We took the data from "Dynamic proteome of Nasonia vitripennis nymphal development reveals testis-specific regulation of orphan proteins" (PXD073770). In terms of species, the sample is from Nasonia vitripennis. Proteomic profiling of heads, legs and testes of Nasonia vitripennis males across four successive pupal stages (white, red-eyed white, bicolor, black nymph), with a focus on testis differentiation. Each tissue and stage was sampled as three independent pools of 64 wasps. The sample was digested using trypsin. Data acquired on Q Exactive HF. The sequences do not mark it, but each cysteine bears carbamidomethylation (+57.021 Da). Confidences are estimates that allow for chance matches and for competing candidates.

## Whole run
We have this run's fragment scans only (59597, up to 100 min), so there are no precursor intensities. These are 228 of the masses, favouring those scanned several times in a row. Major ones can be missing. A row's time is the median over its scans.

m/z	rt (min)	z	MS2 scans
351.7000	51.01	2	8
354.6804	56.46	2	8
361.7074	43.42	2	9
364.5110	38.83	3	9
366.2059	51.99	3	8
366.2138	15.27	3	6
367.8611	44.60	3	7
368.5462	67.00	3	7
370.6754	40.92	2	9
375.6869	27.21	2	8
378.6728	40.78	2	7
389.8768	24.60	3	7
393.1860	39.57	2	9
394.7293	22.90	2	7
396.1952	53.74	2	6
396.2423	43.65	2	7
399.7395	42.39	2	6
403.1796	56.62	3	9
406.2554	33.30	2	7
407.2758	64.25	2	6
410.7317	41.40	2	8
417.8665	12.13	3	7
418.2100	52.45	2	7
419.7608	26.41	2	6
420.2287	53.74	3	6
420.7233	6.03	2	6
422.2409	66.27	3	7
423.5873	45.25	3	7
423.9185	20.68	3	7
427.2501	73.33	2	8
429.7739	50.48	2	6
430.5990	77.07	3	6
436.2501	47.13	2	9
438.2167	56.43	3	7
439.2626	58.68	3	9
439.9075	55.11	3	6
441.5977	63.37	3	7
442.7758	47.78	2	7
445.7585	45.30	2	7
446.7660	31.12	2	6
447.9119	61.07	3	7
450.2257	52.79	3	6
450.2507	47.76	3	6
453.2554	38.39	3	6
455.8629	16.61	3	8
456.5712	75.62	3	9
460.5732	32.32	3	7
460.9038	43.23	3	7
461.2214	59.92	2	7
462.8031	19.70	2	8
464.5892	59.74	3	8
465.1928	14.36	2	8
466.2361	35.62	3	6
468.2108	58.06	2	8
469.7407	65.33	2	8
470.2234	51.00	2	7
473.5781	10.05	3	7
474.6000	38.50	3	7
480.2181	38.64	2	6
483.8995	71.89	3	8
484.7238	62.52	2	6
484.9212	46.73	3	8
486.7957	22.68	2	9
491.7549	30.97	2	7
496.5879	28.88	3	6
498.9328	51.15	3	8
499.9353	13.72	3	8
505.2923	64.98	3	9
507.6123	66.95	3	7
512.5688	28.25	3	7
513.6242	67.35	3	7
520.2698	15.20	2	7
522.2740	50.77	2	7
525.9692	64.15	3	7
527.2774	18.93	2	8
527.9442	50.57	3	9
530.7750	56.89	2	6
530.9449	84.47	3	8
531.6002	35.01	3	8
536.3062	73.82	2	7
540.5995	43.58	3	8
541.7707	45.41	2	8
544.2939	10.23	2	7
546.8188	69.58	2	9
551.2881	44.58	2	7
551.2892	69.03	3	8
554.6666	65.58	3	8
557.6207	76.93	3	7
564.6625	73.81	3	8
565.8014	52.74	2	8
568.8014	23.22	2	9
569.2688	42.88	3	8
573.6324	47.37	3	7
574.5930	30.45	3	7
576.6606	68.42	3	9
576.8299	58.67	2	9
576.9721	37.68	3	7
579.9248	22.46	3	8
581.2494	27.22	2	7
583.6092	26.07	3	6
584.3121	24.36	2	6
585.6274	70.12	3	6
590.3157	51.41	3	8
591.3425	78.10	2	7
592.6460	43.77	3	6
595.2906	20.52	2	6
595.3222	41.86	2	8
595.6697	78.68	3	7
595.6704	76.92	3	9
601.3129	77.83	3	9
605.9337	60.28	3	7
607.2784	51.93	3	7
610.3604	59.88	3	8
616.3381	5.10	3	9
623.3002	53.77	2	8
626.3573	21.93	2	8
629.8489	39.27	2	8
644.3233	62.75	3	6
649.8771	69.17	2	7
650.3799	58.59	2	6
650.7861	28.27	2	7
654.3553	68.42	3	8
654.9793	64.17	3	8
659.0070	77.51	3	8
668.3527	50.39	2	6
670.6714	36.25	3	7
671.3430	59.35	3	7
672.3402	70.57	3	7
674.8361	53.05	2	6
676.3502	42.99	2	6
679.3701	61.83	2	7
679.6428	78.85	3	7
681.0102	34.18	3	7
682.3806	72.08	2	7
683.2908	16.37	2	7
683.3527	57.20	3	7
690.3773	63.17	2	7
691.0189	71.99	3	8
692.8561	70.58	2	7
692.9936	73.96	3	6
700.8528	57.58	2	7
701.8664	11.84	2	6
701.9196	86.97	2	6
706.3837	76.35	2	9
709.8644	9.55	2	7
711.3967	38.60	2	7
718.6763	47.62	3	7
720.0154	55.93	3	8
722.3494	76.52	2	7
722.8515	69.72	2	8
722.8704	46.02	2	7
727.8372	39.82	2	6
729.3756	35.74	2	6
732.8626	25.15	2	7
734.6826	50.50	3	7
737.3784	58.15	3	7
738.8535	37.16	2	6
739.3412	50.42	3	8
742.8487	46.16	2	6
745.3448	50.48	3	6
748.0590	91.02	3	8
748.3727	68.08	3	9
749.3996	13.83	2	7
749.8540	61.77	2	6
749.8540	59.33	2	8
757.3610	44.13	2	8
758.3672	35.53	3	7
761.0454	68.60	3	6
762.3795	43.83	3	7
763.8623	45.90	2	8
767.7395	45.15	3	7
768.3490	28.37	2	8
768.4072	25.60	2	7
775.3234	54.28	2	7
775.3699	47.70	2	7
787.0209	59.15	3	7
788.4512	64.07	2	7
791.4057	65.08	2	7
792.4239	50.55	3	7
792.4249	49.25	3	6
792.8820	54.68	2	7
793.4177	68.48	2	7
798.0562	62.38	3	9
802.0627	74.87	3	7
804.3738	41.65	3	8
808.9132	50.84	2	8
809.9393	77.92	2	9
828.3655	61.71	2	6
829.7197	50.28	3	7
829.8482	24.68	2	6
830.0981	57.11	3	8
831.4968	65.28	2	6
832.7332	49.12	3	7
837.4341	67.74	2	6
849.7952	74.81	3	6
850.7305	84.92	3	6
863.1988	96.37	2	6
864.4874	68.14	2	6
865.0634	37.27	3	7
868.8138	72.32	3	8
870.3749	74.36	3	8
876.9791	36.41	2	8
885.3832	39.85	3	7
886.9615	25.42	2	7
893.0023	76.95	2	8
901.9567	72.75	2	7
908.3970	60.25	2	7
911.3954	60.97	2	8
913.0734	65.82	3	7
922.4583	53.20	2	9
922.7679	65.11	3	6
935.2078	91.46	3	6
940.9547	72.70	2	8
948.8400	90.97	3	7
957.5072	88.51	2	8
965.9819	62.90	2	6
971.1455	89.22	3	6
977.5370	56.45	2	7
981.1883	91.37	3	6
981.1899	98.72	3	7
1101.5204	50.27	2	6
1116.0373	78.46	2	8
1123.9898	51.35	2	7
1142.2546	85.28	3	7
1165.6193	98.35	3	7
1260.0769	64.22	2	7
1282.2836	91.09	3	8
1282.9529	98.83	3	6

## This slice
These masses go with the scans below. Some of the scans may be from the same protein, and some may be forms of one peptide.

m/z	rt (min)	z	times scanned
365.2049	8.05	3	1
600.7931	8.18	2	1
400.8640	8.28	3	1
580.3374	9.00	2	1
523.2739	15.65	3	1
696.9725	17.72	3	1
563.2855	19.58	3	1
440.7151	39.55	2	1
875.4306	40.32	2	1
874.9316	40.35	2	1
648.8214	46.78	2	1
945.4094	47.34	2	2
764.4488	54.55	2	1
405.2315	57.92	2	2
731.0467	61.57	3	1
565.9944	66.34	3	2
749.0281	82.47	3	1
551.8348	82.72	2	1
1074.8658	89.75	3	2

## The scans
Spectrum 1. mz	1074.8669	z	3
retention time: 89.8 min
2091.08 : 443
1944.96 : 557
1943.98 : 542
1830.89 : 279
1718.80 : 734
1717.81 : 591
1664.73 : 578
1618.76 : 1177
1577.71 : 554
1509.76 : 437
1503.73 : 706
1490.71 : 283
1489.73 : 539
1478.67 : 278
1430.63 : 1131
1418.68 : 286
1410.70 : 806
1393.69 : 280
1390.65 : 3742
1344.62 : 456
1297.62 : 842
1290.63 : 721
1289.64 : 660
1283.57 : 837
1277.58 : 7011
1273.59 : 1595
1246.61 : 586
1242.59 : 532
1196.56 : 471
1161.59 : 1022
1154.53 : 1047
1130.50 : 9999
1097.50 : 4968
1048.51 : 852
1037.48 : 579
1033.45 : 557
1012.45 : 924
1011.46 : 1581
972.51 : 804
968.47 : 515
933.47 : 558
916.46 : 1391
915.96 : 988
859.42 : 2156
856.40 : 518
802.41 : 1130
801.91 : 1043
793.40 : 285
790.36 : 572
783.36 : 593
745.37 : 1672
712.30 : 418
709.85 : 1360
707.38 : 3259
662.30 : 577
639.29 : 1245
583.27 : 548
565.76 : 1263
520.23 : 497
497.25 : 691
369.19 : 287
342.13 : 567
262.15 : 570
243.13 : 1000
Peptide candidates:
1) RPDGAPLPEDLQEALDIIFPNEQAAEESR via the M+2 peak: 99%
Fragment annotation:
262.15 y2
342.13 int(PED)
369.19 b3
497.25 b5
520.23 y4
565.76 y10(2+)
583.27 int(PEDLQ)
639.29 y11(2+)
662.30 y6
707.38 b7
709.85 b13(2+)
745.37 b14(2+)
790.36 y7
793.40 b15-17(2+)
801.91 b15(2+)
802.41 b15(2+) M+1
859.42 b16(2+)
915.96 b17(2+)
916.46 b9-17
933.47 b9
972.51 b18(2+)
1033.45 y9
1048.51 b10
1130.50 y10
1161.59 b11
1277.58 y11
1289.64 b12
1290.63 b12 M+1
1390.65 y12
1418.68 b13
1489.73 b14
1503.73 y13
1618.76 y14
1717.81 b16
1718.80 b16 M+1
1830.89 b17
1943.98 b18
2091.08 b19

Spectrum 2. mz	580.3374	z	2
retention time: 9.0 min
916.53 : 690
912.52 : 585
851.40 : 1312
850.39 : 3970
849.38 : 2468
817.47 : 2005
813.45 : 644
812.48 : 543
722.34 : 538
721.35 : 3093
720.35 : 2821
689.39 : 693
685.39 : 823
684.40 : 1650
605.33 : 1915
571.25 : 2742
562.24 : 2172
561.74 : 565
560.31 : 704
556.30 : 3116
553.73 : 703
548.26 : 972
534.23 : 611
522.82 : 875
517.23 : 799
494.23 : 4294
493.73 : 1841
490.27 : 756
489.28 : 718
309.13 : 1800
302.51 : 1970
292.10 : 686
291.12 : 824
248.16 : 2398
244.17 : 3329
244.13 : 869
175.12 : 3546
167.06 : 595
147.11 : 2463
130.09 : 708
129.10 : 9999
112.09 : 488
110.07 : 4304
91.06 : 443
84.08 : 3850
Peptide candidates:
1) DKVKQDVVTK: 90%
Fragment annotation:
84.08 immonium K-17
129.10 y1-18
130.09 y1-17
147.11 y1
244.13 b2
248.16 y2
522.82 y9(2+)
689.39 y6
813.45 b7
817.47 y7
912.52 b8
916.53 y8

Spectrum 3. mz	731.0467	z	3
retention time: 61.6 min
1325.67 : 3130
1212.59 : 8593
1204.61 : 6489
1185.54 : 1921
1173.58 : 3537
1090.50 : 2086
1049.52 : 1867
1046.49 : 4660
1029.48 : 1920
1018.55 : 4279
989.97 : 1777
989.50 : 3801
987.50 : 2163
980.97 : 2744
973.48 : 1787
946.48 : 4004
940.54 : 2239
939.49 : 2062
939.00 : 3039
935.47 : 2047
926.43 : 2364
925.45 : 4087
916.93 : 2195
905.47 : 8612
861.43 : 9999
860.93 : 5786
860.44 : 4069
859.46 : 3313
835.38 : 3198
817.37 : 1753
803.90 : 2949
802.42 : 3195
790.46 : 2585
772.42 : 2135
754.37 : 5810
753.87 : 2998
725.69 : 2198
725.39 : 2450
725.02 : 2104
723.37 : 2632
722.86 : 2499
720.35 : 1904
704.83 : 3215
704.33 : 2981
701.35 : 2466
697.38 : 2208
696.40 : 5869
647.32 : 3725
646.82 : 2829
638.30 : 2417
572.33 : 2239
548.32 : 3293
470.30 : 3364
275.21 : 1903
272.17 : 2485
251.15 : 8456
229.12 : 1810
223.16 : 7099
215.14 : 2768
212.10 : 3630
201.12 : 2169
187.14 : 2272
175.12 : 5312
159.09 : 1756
Peptide candidates:
1) KIDLPEYQGEIDEICIKK: 99%
Fragment annotation:
275.21 y2
470.30 b4
548.32 y4
696.40 b6
701.35 b12(2+)
725.39 prec-17(3+)
790.46 y6
803.90 y13-18(2+)
859.46 b7
861.43 y14(2+)
905.47 y7
987.50 b8
1018.55 y8
1173.58 b10
1204.61 y10

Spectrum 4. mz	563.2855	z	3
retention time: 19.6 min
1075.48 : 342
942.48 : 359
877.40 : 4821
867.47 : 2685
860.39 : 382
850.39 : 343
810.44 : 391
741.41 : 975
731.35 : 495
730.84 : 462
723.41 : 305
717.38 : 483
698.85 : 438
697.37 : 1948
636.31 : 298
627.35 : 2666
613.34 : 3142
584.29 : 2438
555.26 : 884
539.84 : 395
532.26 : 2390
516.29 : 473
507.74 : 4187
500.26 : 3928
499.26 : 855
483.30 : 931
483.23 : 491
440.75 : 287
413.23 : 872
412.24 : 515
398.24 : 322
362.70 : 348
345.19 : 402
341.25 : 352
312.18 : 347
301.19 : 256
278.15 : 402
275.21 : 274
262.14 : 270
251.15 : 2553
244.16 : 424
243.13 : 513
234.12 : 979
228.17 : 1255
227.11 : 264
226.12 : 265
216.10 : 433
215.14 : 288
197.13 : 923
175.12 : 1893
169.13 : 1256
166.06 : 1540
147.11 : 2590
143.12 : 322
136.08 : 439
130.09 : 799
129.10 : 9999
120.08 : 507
Peptide candidates:
1) VKIEEM[Oxidation]NSQLSTHR: 99%
Fragment annotation:
175.12 y1
228.17 b2
312.18 y2
341.25 b3
413.23 y3
483.23 y4-17
500.26 y4
613.34 y5
698.85 y12-64(2+)
730.84 y12(2+)
741.41 y6
942.48 y8
Probably co-isolated: SRTPGKPVGILTGNHR [z=3] - b3 345.19, b5 499.26, y5 584.29, b6 627.35, y6 697.37, y8 867.47

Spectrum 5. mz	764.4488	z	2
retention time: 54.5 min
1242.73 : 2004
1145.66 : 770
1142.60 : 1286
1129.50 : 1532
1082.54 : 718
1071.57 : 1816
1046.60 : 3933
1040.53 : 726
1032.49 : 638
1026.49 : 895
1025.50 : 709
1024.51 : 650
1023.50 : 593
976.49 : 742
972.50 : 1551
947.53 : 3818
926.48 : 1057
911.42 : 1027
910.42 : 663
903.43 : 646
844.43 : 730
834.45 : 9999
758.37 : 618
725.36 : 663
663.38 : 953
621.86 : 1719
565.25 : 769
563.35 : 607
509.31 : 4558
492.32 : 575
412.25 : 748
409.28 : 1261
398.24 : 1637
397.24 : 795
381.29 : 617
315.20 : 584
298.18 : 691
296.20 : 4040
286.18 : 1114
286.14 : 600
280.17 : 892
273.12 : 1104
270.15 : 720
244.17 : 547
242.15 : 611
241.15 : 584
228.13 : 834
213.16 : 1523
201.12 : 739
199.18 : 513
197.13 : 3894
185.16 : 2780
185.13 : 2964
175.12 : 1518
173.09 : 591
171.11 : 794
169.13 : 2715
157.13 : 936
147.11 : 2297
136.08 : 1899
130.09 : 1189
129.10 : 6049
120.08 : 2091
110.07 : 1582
Peptide candidates:
1) LATPVVLPNNPPPAK: 99%
Fragment annotation:
129.10 y1-18
130.09 y1-17
147.11 y1
157.13 a2
169.13 int(PV-28)
173.09 int(AT)
185.13 b2
185.16 int(VL-28)
197.13 int(PV)
201.12 y2-17
213.16 int(VL)
270.15 int(ATP)
286.18 b3
296.20 int(PVV)
298.18 y3-17
315.20 y3
397.24 int(TPVV)
409.28 int(PVVL)
412.25 y4
509.31 y5
563.35 b6-18
621.86 y12(2+)
663.38 y13-18(2+)
834.45 y8
947.53 y9
1046.60 y10
1145.66 y11
1242.73 y12

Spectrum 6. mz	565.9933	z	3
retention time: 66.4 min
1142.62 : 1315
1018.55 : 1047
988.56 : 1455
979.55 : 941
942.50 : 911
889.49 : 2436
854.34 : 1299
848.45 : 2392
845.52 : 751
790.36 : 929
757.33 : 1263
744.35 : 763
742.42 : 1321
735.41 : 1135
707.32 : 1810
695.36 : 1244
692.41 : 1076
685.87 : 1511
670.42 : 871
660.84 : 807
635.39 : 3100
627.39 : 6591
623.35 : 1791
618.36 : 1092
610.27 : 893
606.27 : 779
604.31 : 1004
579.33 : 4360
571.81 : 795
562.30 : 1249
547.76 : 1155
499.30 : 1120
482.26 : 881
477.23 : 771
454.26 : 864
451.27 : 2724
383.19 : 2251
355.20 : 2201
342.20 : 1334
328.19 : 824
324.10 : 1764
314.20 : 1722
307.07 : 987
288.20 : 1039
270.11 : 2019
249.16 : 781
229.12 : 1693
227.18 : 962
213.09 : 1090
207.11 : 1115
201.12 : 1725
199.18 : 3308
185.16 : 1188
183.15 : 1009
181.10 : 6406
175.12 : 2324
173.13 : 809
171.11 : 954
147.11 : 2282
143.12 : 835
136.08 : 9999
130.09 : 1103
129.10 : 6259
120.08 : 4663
Peptide candidates:
1) ILDLVYDIKPELHK: 90%
Fragment annotation:
129.10 y1-18
130.09 y1-17
136.08 immonium Y
147.11 y1
199.18 a2
227.18 b2
328.19 int(DLV)
342.20 b3
355.20 int(KPE)
454.26 int(DIKP)
571.81 y9(2+)
623.35 y5
979.55 y8
1142.62 y9
Probably co-isolated: KVFLFPLM[Oxidation]TEDQSK [z=3] - y4 477.23, y5 606.27, b5 635.39, y6 707.32, b7 845.52

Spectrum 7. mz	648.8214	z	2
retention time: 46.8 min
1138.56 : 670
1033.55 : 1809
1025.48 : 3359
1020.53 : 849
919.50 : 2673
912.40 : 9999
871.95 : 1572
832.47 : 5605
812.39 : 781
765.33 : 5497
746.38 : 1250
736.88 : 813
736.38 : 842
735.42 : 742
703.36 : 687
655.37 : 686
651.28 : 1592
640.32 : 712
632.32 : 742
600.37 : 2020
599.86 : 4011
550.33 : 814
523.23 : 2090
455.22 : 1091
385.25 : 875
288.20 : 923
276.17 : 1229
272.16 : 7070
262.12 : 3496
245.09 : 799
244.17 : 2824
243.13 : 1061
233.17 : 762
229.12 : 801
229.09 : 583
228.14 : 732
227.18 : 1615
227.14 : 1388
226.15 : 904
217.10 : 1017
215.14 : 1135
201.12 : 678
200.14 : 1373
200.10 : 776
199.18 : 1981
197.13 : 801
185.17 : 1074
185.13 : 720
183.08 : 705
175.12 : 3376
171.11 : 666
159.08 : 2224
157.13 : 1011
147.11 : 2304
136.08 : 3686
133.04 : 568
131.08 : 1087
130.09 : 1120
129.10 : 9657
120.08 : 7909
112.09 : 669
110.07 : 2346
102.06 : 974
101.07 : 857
Peptide candidates:
1) SALLFNQSCTR: 99%
Fragment annotation:
101.07 immonium Q
112.09 immonium R-17
120.08 immonium F
131.08 a2
133.04 immonium C(cam)
159.08 b2
175.12 y1
244.17 a3
272.16 b3
385.25 b4
523.23 y4
651.28 y5
765.33 y6
912.40 y7
1025.48 y8
1138.56 y9

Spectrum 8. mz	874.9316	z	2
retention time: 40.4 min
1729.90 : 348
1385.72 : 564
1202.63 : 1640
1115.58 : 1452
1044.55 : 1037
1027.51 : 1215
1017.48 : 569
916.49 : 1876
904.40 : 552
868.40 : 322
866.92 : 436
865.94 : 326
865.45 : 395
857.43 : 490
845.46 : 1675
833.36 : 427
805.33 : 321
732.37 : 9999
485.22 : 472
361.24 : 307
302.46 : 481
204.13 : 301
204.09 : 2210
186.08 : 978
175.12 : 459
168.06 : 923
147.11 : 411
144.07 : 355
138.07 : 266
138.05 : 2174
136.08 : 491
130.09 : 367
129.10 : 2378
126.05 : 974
Peptide candidates:
1) VGSSSESAQAIPNCITK: 99%
Fragment annotation:
129.10 a2
130.09 y1-17
147.11 y1
361.24 y3
485.22 int(IPNC)
732.37 y6
833.36 b9
845.46 y7
904.40 b10
916.49 y8
1017.48 b11
1027.51 y9-17
1044.55 y9
1115.58 y10
1202.63 y11

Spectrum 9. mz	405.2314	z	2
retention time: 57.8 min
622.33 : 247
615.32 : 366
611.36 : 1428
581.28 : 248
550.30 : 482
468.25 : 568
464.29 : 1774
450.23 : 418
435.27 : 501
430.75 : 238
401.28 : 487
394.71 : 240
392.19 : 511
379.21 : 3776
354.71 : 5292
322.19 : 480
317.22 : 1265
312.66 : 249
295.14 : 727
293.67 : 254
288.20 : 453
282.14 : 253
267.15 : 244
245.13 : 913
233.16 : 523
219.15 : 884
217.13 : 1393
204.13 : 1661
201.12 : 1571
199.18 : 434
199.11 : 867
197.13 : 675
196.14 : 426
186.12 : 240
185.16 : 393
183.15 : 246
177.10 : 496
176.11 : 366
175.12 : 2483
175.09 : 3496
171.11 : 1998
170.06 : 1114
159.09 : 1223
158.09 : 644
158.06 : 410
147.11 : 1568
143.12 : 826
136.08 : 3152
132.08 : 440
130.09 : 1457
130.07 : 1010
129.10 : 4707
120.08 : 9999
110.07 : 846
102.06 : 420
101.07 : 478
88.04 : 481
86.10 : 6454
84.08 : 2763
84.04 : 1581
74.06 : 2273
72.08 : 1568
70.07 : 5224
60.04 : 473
Peptide candidates:
1) TPFFLGK: 99%
Fragment annotation:
70.07 immonium P
74.06 a1
84.08 immonium K-17
86.10 immonium L/I
120.08 immonium F
129.10 y1-18
130.09 y1-17
147.11 y1
171.11 a2
186.12 y2-18
199.11 b2
204.13 y2
217.13 int(PF-28)
245.13 int(PF)
267.15 int(FF-28)
295.14 int(FF)
317.22 y3
354.71 y6(2+)
392.19 int(PFF)
464.29 y4
611.36 y5

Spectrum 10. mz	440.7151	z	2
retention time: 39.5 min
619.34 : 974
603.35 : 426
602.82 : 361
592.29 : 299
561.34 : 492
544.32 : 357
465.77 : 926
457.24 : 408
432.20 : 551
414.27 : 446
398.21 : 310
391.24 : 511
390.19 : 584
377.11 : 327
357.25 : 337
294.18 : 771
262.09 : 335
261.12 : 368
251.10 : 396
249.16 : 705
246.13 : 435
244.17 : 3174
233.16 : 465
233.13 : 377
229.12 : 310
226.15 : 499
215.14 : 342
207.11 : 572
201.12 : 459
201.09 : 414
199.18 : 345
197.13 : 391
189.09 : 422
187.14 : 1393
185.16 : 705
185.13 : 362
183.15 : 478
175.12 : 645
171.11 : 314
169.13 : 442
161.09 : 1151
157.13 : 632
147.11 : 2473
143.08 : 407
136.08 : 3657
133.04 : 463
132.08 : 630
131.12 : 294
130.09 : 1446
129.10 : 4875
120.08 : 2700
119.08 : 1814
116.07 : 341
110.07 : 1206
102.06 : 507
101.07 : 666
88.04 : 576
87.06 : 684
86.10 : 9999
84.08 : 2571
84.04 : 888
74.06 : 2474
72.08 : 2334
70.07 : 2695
Peptide candidates:
1) TCDIFPK: 99%
Fragment annotation:
70.07 immonium P
74.06 a1
84.08 immonium K-17
86.10 immonium L/I
88.04 immonium D
120.08 immonium F
129.10 y1-18
130.09 y1-17
133.04 immonium C(cam)
147.11 y1
201.12 int(DI-28)
226.15 y2-18
229.12 int(DI)
244.17 y2
262.09 b2
377.11 b3
390.19 y6(2+)
432.20 prec-17(2+)
619.34 y5

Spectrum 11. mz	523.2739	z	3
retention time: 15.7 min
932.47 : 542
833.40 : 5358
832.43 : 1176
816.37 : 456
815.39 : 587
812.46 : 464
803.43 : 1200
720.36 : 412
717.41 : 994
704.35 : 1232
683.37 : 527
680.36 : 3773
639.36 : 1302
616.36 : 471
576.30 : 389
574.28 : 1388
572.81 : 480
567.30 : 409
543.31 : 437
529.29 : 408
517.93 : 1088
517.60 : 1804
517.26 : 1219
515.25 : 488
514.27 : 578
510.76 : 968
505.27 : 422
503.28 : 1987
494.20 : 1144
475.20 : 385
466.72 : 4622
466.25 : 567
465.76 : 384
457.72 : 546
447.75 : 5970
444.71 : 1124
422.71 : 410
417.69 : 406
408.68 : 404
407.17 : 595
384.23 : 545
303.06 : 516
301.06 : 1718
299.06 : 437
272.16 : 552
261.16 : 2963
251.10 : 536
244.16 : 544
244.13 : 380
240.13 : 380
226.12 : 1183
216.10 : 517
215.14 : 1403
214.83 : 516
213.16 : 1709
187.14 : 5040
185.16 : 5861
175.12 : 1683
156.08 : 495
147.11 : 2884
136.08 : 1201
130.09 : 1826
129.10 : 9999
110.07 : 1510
Peptide candidates:
1) QSAHSPKDTIIENK: 99%
Fragment annotation:
110.07 immonium H
129.10 y1-18
130.09 y1-17
147.11 y1
216.10 b2
244.13 y2-17
261.16 y2
407.17 b4-17
417.69 b8-17(2+)
494.20 b5-17
503.28 y4
517.26 prec-18(3+)
517.60 prec-17(3+)
529.29 y9(2+)
572.81 y10(2+)
616.36 y5
717.41 y6
832.43 y7
833.40 b8-18

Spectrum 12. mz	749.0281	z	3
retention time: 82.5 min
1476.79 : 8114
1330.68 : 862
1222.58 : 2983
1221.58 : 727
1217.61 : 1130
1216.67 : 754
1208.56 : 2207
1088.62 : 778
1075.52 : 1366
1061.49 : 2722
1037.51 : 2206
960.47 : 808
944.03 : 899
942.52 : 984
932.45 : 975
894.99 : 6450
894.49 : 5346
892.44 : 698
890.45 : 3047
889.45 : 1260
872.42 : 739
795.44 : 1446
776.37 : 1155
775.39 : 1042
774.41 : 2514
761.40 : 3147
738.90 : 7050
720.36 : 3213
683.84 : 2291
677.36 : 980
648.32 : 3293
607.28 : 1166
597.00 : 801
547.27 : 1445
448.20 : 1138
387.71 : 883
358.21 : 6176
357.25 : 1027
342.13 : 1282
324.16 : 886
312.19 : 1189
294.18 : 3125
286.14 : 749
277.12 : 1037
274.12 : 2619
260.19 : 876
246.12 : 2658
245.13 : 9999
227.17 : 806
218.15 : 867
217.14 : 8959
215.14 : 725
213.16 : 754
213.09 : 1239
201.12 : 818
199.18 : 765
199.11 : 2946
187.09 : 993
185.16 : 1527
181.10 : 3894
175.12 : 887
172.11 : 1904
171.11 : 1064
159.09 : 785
Peptide candidates:
1) SVHPADIPDEFFELTVDDAK: 99%
Fragment annotation:
201.12 y2-17
324.16 b3
342.13 int(PDE)
448.20 y4
547.27 y5
607.28 b6
648.32 y6
720.36 b7
761.40 y7
890.45 y8
932.45 b9
1037.51 y9
1061.49 b10
1208.56 b11
Probably co-isolated: MIIVPTIPYQESELKEILK [z=3] - b2 245.13, y2 260.19, b3 358.21, y9 1088.62, y10 1216.67, y12 1476.79

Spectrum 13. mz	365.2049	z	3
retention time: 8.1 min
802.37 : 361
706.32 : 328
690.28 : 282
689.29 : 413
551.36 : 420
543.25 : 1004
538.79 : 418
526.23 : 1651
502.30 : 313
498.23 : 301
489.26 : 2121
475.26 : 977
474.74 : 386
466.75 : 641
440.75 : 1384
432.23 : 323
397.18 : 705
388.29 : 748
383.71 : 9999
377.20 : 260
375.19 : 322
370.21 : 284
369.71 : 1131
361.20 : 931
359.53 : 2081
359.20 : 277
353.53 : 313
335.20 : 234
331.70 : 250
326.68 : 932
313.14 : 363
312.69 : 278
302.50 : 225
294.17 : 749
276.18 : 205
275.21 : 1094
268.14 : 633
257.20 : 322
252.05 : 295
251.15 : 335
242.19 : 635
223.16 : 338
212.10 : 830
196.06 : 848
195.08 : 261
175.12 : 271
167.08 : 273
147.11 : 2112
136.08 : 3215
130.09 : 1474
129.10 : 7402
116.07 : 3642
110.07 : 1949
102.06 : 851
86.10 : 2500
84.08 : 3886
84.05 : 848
Peptide candidates:
1) QREEYIKK: 99%
Fragment annotation:
84.05 immonium E-18
84.08 immonium K-17
86.10 immonium L/I
102.06 immonium E
129.10 y1-18
130.09 y1-17
136.08 immonium Y
147.11 y1
257.20 y2-18
268.14 b2-17
275.21 y2
276.18 y4(2+)
331.70 y5-18(2+)
359.20 prec-18(3+)
359.53 prec-17(3+)
388.29 y3
397.18 b3-17
526.23 b4-17
543.25 b4
551.36 y4
689.29 b5-17
706.32 b5
802.37 b6-17

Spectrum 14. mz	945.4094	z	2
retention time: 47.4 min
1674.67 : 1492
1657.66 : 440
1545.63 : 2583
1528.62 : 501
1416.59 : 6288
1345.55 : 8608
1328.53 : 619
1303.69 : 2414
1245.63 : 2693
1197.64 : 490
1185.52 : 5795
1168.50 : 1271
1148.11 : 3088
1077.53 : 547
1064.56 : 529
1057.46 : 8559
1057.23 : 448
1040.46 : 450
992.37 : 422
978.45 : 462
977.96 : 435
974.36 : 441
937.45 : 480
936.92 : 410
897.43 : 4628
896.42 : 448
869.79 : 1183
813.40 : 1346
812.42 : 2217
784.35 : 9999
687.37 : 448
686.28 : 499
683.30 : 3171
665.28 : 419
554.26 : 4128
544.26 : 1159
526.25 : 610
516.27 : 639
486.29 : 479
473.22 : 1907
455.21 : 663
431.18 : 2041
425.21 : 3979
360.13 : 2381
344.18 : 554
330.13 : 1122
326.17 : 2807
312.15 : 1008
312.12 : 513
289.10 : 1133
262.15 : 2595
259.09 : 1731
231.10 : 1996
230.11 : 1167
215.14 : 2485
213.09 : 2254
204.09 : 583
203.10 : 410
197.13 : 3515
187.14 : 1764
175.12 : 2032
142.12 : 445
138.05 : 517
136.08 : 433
Peptide candidates: not identified

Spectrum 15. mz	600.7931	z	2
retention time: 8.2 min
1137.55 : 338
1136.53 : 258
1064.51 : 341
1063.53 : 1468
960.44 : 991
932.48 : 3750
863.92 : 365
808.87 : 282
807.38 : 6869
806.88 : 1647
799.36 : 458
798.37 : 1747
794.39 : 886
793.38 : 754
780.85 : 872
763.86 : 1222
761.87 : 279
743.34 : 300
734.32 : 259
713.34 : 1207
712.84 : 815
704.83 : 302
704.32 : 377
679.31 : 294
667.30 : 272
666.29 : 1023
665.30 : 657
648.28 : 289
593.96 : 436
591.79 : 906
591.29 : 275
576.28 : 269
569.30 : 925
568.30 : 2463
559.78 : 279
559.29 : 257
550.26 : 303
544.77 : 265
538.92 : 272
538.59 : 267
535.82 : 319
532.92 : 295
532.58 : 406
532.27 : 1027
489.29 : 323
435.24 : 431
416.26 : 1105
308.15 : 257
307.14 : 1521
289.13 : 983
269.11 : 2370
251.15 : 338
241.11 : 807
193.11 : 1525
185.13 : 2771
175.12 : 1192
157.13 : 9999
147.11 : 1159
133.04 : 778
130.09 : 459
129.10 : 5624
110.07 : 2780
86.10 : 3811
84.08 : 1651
Peptide candidates:
1) HMGSKEDVAAR: 90%
Fragment annotation:
84.08 immonium K-17
110.07 immonium H
175.12 y1
241.11 a2
269.11 b2
416.26 y4
532.27 y10(2+)
591.79 prec-18(2+)
932.48 y9
1063.53 y10

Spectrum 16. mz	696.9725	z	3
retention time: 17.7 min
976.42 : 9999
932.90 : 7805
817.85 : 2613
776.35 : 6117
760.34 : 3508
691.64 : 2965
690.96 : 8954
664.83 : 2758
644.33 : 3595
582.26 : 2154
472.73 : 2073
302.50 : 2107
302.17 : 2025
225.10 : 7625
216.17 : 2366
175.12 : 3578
Peptide candidates:
1) HSTEDFANNEPEDRNSAR: 90%
Fragment annotation:
175.12 y1
225.10 b2
302.17 y5(2+)
472.73 y8(2+)
690.96 prec-18(3+)
760.34 y13(2+)
817.85 y14(2+)
932.90 y16(2+)
976.42 y17(2+)

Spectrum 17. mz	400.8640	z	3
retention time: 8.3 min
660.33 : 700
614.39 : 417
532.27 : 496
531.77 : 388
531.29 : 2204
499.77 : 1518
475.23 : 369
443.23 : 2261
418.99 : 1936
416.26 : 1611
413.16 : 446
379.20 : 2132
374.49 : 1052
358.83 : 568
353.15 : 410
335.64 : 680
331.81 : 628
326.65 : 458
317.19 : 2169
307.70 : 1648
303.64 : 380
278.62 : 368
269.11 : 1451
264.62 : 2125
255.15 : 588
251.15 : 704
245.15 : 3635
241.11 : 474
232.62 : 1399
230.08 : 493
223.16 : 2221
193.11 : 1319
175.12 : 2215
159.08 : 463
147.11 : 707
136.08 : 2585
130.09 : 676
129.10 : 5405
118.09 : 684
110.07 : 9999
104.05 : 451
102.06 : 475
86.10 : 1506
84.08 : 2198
The same neutral mass as scan 15, at another charge and at about the same time. The peaks in common include that scan's b2, y1, y4 and y10(2+).
Peptide candidates:
1) HMGSKEDVAAR: 99%
Fragment annotation:
84.08 immonium K-17
102.06 immonium E
104.05 immonium M
110.07 immonium H
175.12 y1
241.11 a2
269.11 b2
317.19 y3
326.65 b6-18(2+)
413.16 b4
416.26 y4
531.29 y5
532.27 y10(2+)
660.33 y6

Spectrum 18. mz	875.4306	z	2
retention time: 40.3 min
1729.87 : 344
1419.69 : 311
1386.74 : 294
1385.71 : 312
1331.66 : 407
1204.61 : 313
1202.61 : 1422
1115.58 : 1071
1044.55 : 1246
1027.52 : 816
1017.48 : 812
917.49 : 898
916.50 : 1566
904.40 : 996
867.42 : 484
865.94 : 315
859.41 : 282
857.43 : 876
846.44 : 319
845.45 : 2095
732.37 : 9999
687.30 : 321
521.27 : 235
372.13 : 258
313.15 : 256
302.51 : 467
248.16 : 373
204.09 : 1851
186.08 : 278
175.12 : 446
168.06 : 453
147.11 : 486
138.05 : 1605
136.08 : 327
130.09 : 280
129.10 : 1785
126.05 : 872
Peptide candidates:
1) VGSSSESAQAIPNCITK via the M+1 peak: 99%
Fragment annotation:
129.10 a2
130.09 y1-17
147.11 y1
248.16 y2
313.15 b4-18
372.13 int(PNC)
521.27 y4
687.30 b8-18
732.37 y6
845.45 y7
904.40 b10
1017.48 b11
1027.52 y9-17
1044.55 y9
1115.58 y10
1202.61 y11
1331.66 y12

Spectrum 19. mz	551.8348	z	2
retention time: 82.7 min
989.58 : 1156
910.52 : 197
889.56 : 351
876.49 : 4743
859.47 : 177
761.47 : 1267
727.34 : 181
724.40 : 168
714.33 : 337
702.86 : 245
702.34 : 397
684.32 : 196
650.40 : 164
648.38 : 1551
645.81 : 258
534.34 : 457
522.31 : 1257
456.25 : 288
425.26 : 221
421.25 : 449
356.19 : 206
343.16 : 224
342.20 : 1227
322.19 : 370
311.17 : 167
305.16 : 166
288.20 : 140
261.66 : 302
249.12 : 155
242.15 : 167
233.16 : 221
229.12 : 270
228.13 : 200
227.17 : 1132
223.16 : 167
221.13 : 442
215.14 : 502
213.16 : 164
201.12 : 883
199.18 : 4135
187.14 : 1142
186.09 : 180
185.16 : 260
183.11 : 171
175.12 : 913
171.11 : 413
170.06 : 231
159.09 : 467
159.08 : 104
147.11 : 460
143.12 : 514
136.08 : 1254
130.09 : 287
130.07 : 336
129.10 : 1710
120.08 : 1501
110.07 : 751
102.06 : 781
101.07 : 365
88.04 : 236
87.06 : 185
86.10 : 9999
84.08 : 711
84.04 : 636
Peptide candidates:
1) ILDINLVFR: 99%
Fragment annotation:
86.10 immonium L/I
87.06 immonium N
88.04 immonium D
120.08 immonium F
175.12 y1
185.16 int(LV-28)
199.18 a2
201.12 int(LD-28)
213.16 int(LV)
227.17 b2
228.13 int(IN)
229.12 int(LD)
305.16 y2-17
322.19 y2
342.20 b3
343.16 int(DIN)
421.25 y3
456.25 int(LDIN)
534.34 y4
648.38 y5
761.47 y6
859.47 y7-17
876.49 y7
989.58 y8

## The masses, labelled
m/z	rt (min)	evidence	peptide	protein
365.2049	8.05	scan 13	QREEYIKK	U1-type domain-containing protein (A0A7M7G4I0)
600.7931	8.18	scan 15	HMGSKEDVAAR	V-type proton ATPase subunit G (A0A7M7HH86)
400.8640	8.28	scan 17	HMGSKEDVAAR	V-type proton ATPase subunit G (A0A7M7HH86)
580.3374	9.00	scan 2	DKVKQDVVTK	U1-type domain-containing protein (A0A7M7G4I0)
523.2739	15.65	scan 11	QSAHSPKDTIIENK	Tether containing UBX domain for GLUT4 (A0A7M7H6K3)
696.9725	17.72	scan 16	HSTEDFANNEPEDRNSAR	U1-type domain-containing protein (A0A7M7G4I0)
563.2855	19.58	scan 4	VKIEEM[Oxidation]NSQLSTHR	V-type proton ATPase subunit G (A0A7M7HH86)
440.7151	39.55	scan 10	TCDIFPK	U1-type domain-containing protein (A0A7M7G4I0)
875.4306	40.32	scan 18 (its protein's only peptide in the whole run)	VGSSSESAQAIPNCITK via the M+1 peak	Actin-related protein 6 (A0A7M7G8B5) (rests on one peptide)
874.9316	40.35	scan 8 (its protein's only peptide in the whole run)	VGSSSESAQAIPNCITK	Actin-related protein 6 (A0A7M7G8B5) (rests on one peptide)
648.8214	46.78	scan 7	SALLFNQSCTR	Tether containing UBX domain for GLUT4 (A0A7M7H6K3)
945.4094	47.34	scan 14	not assigned	-
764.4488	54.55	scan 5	LATPVVLPNNPPPAK	U1-type domain-containing protein (A0A7M7G4I0)
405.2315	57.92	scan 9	TPFFLGK	glutathione transferase (A0A7M6UVH5)
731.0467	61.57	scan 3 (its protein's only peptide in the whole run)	KIDLPEYQGEIDEICIKK	Inosine triphosphate pyrophosphatase (A0A7M7GE51) (rests on one peptide)
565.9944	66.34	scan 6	ILDLVYDIKPELHK	V-type proton ATPase subunit G (A0A7M7HH86)
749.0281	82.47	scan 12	SVHPADIPDEFFELTVDDAK	Tether containing UBX domain for GLUT4 (A0A7M7H6K3)
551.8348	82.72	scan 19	ILDINLVFR	Tether containing UBX domain for GLUT4 (A0A7M7H6K3)
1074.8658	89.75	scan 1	RPDGAPLPEDLQEALDIIFPNEQAAEESR via the M+2 peak	U1-type domain-containing protein (A0A7M7G4I0)

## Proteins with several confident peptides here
- Scans 1, 2, 5, 10, 13 and 16: 6 peptides of U1-type domain-containing protein (A0A7M7G4I0). These scans cover residues 235-242, 364-370, 574-601, 859-873 and 1022-1050 of its 1119 residues.
- Scans 4, 6, 15 and 17: 3 peptides of V-type proton ATPase subunit G (100119565, A0A7M7HH86). These scans cover residues 62-72, 79-92 and 99-112 of its 119 residues.
- Scans 7, 11, 12 and 19: 4 peptides of Tether containing UBX domain for GLUT4 (100113923, A0A7M7H6K3). These scans cover residues 53-61, 216-229 and 293-323 of its 528 residues.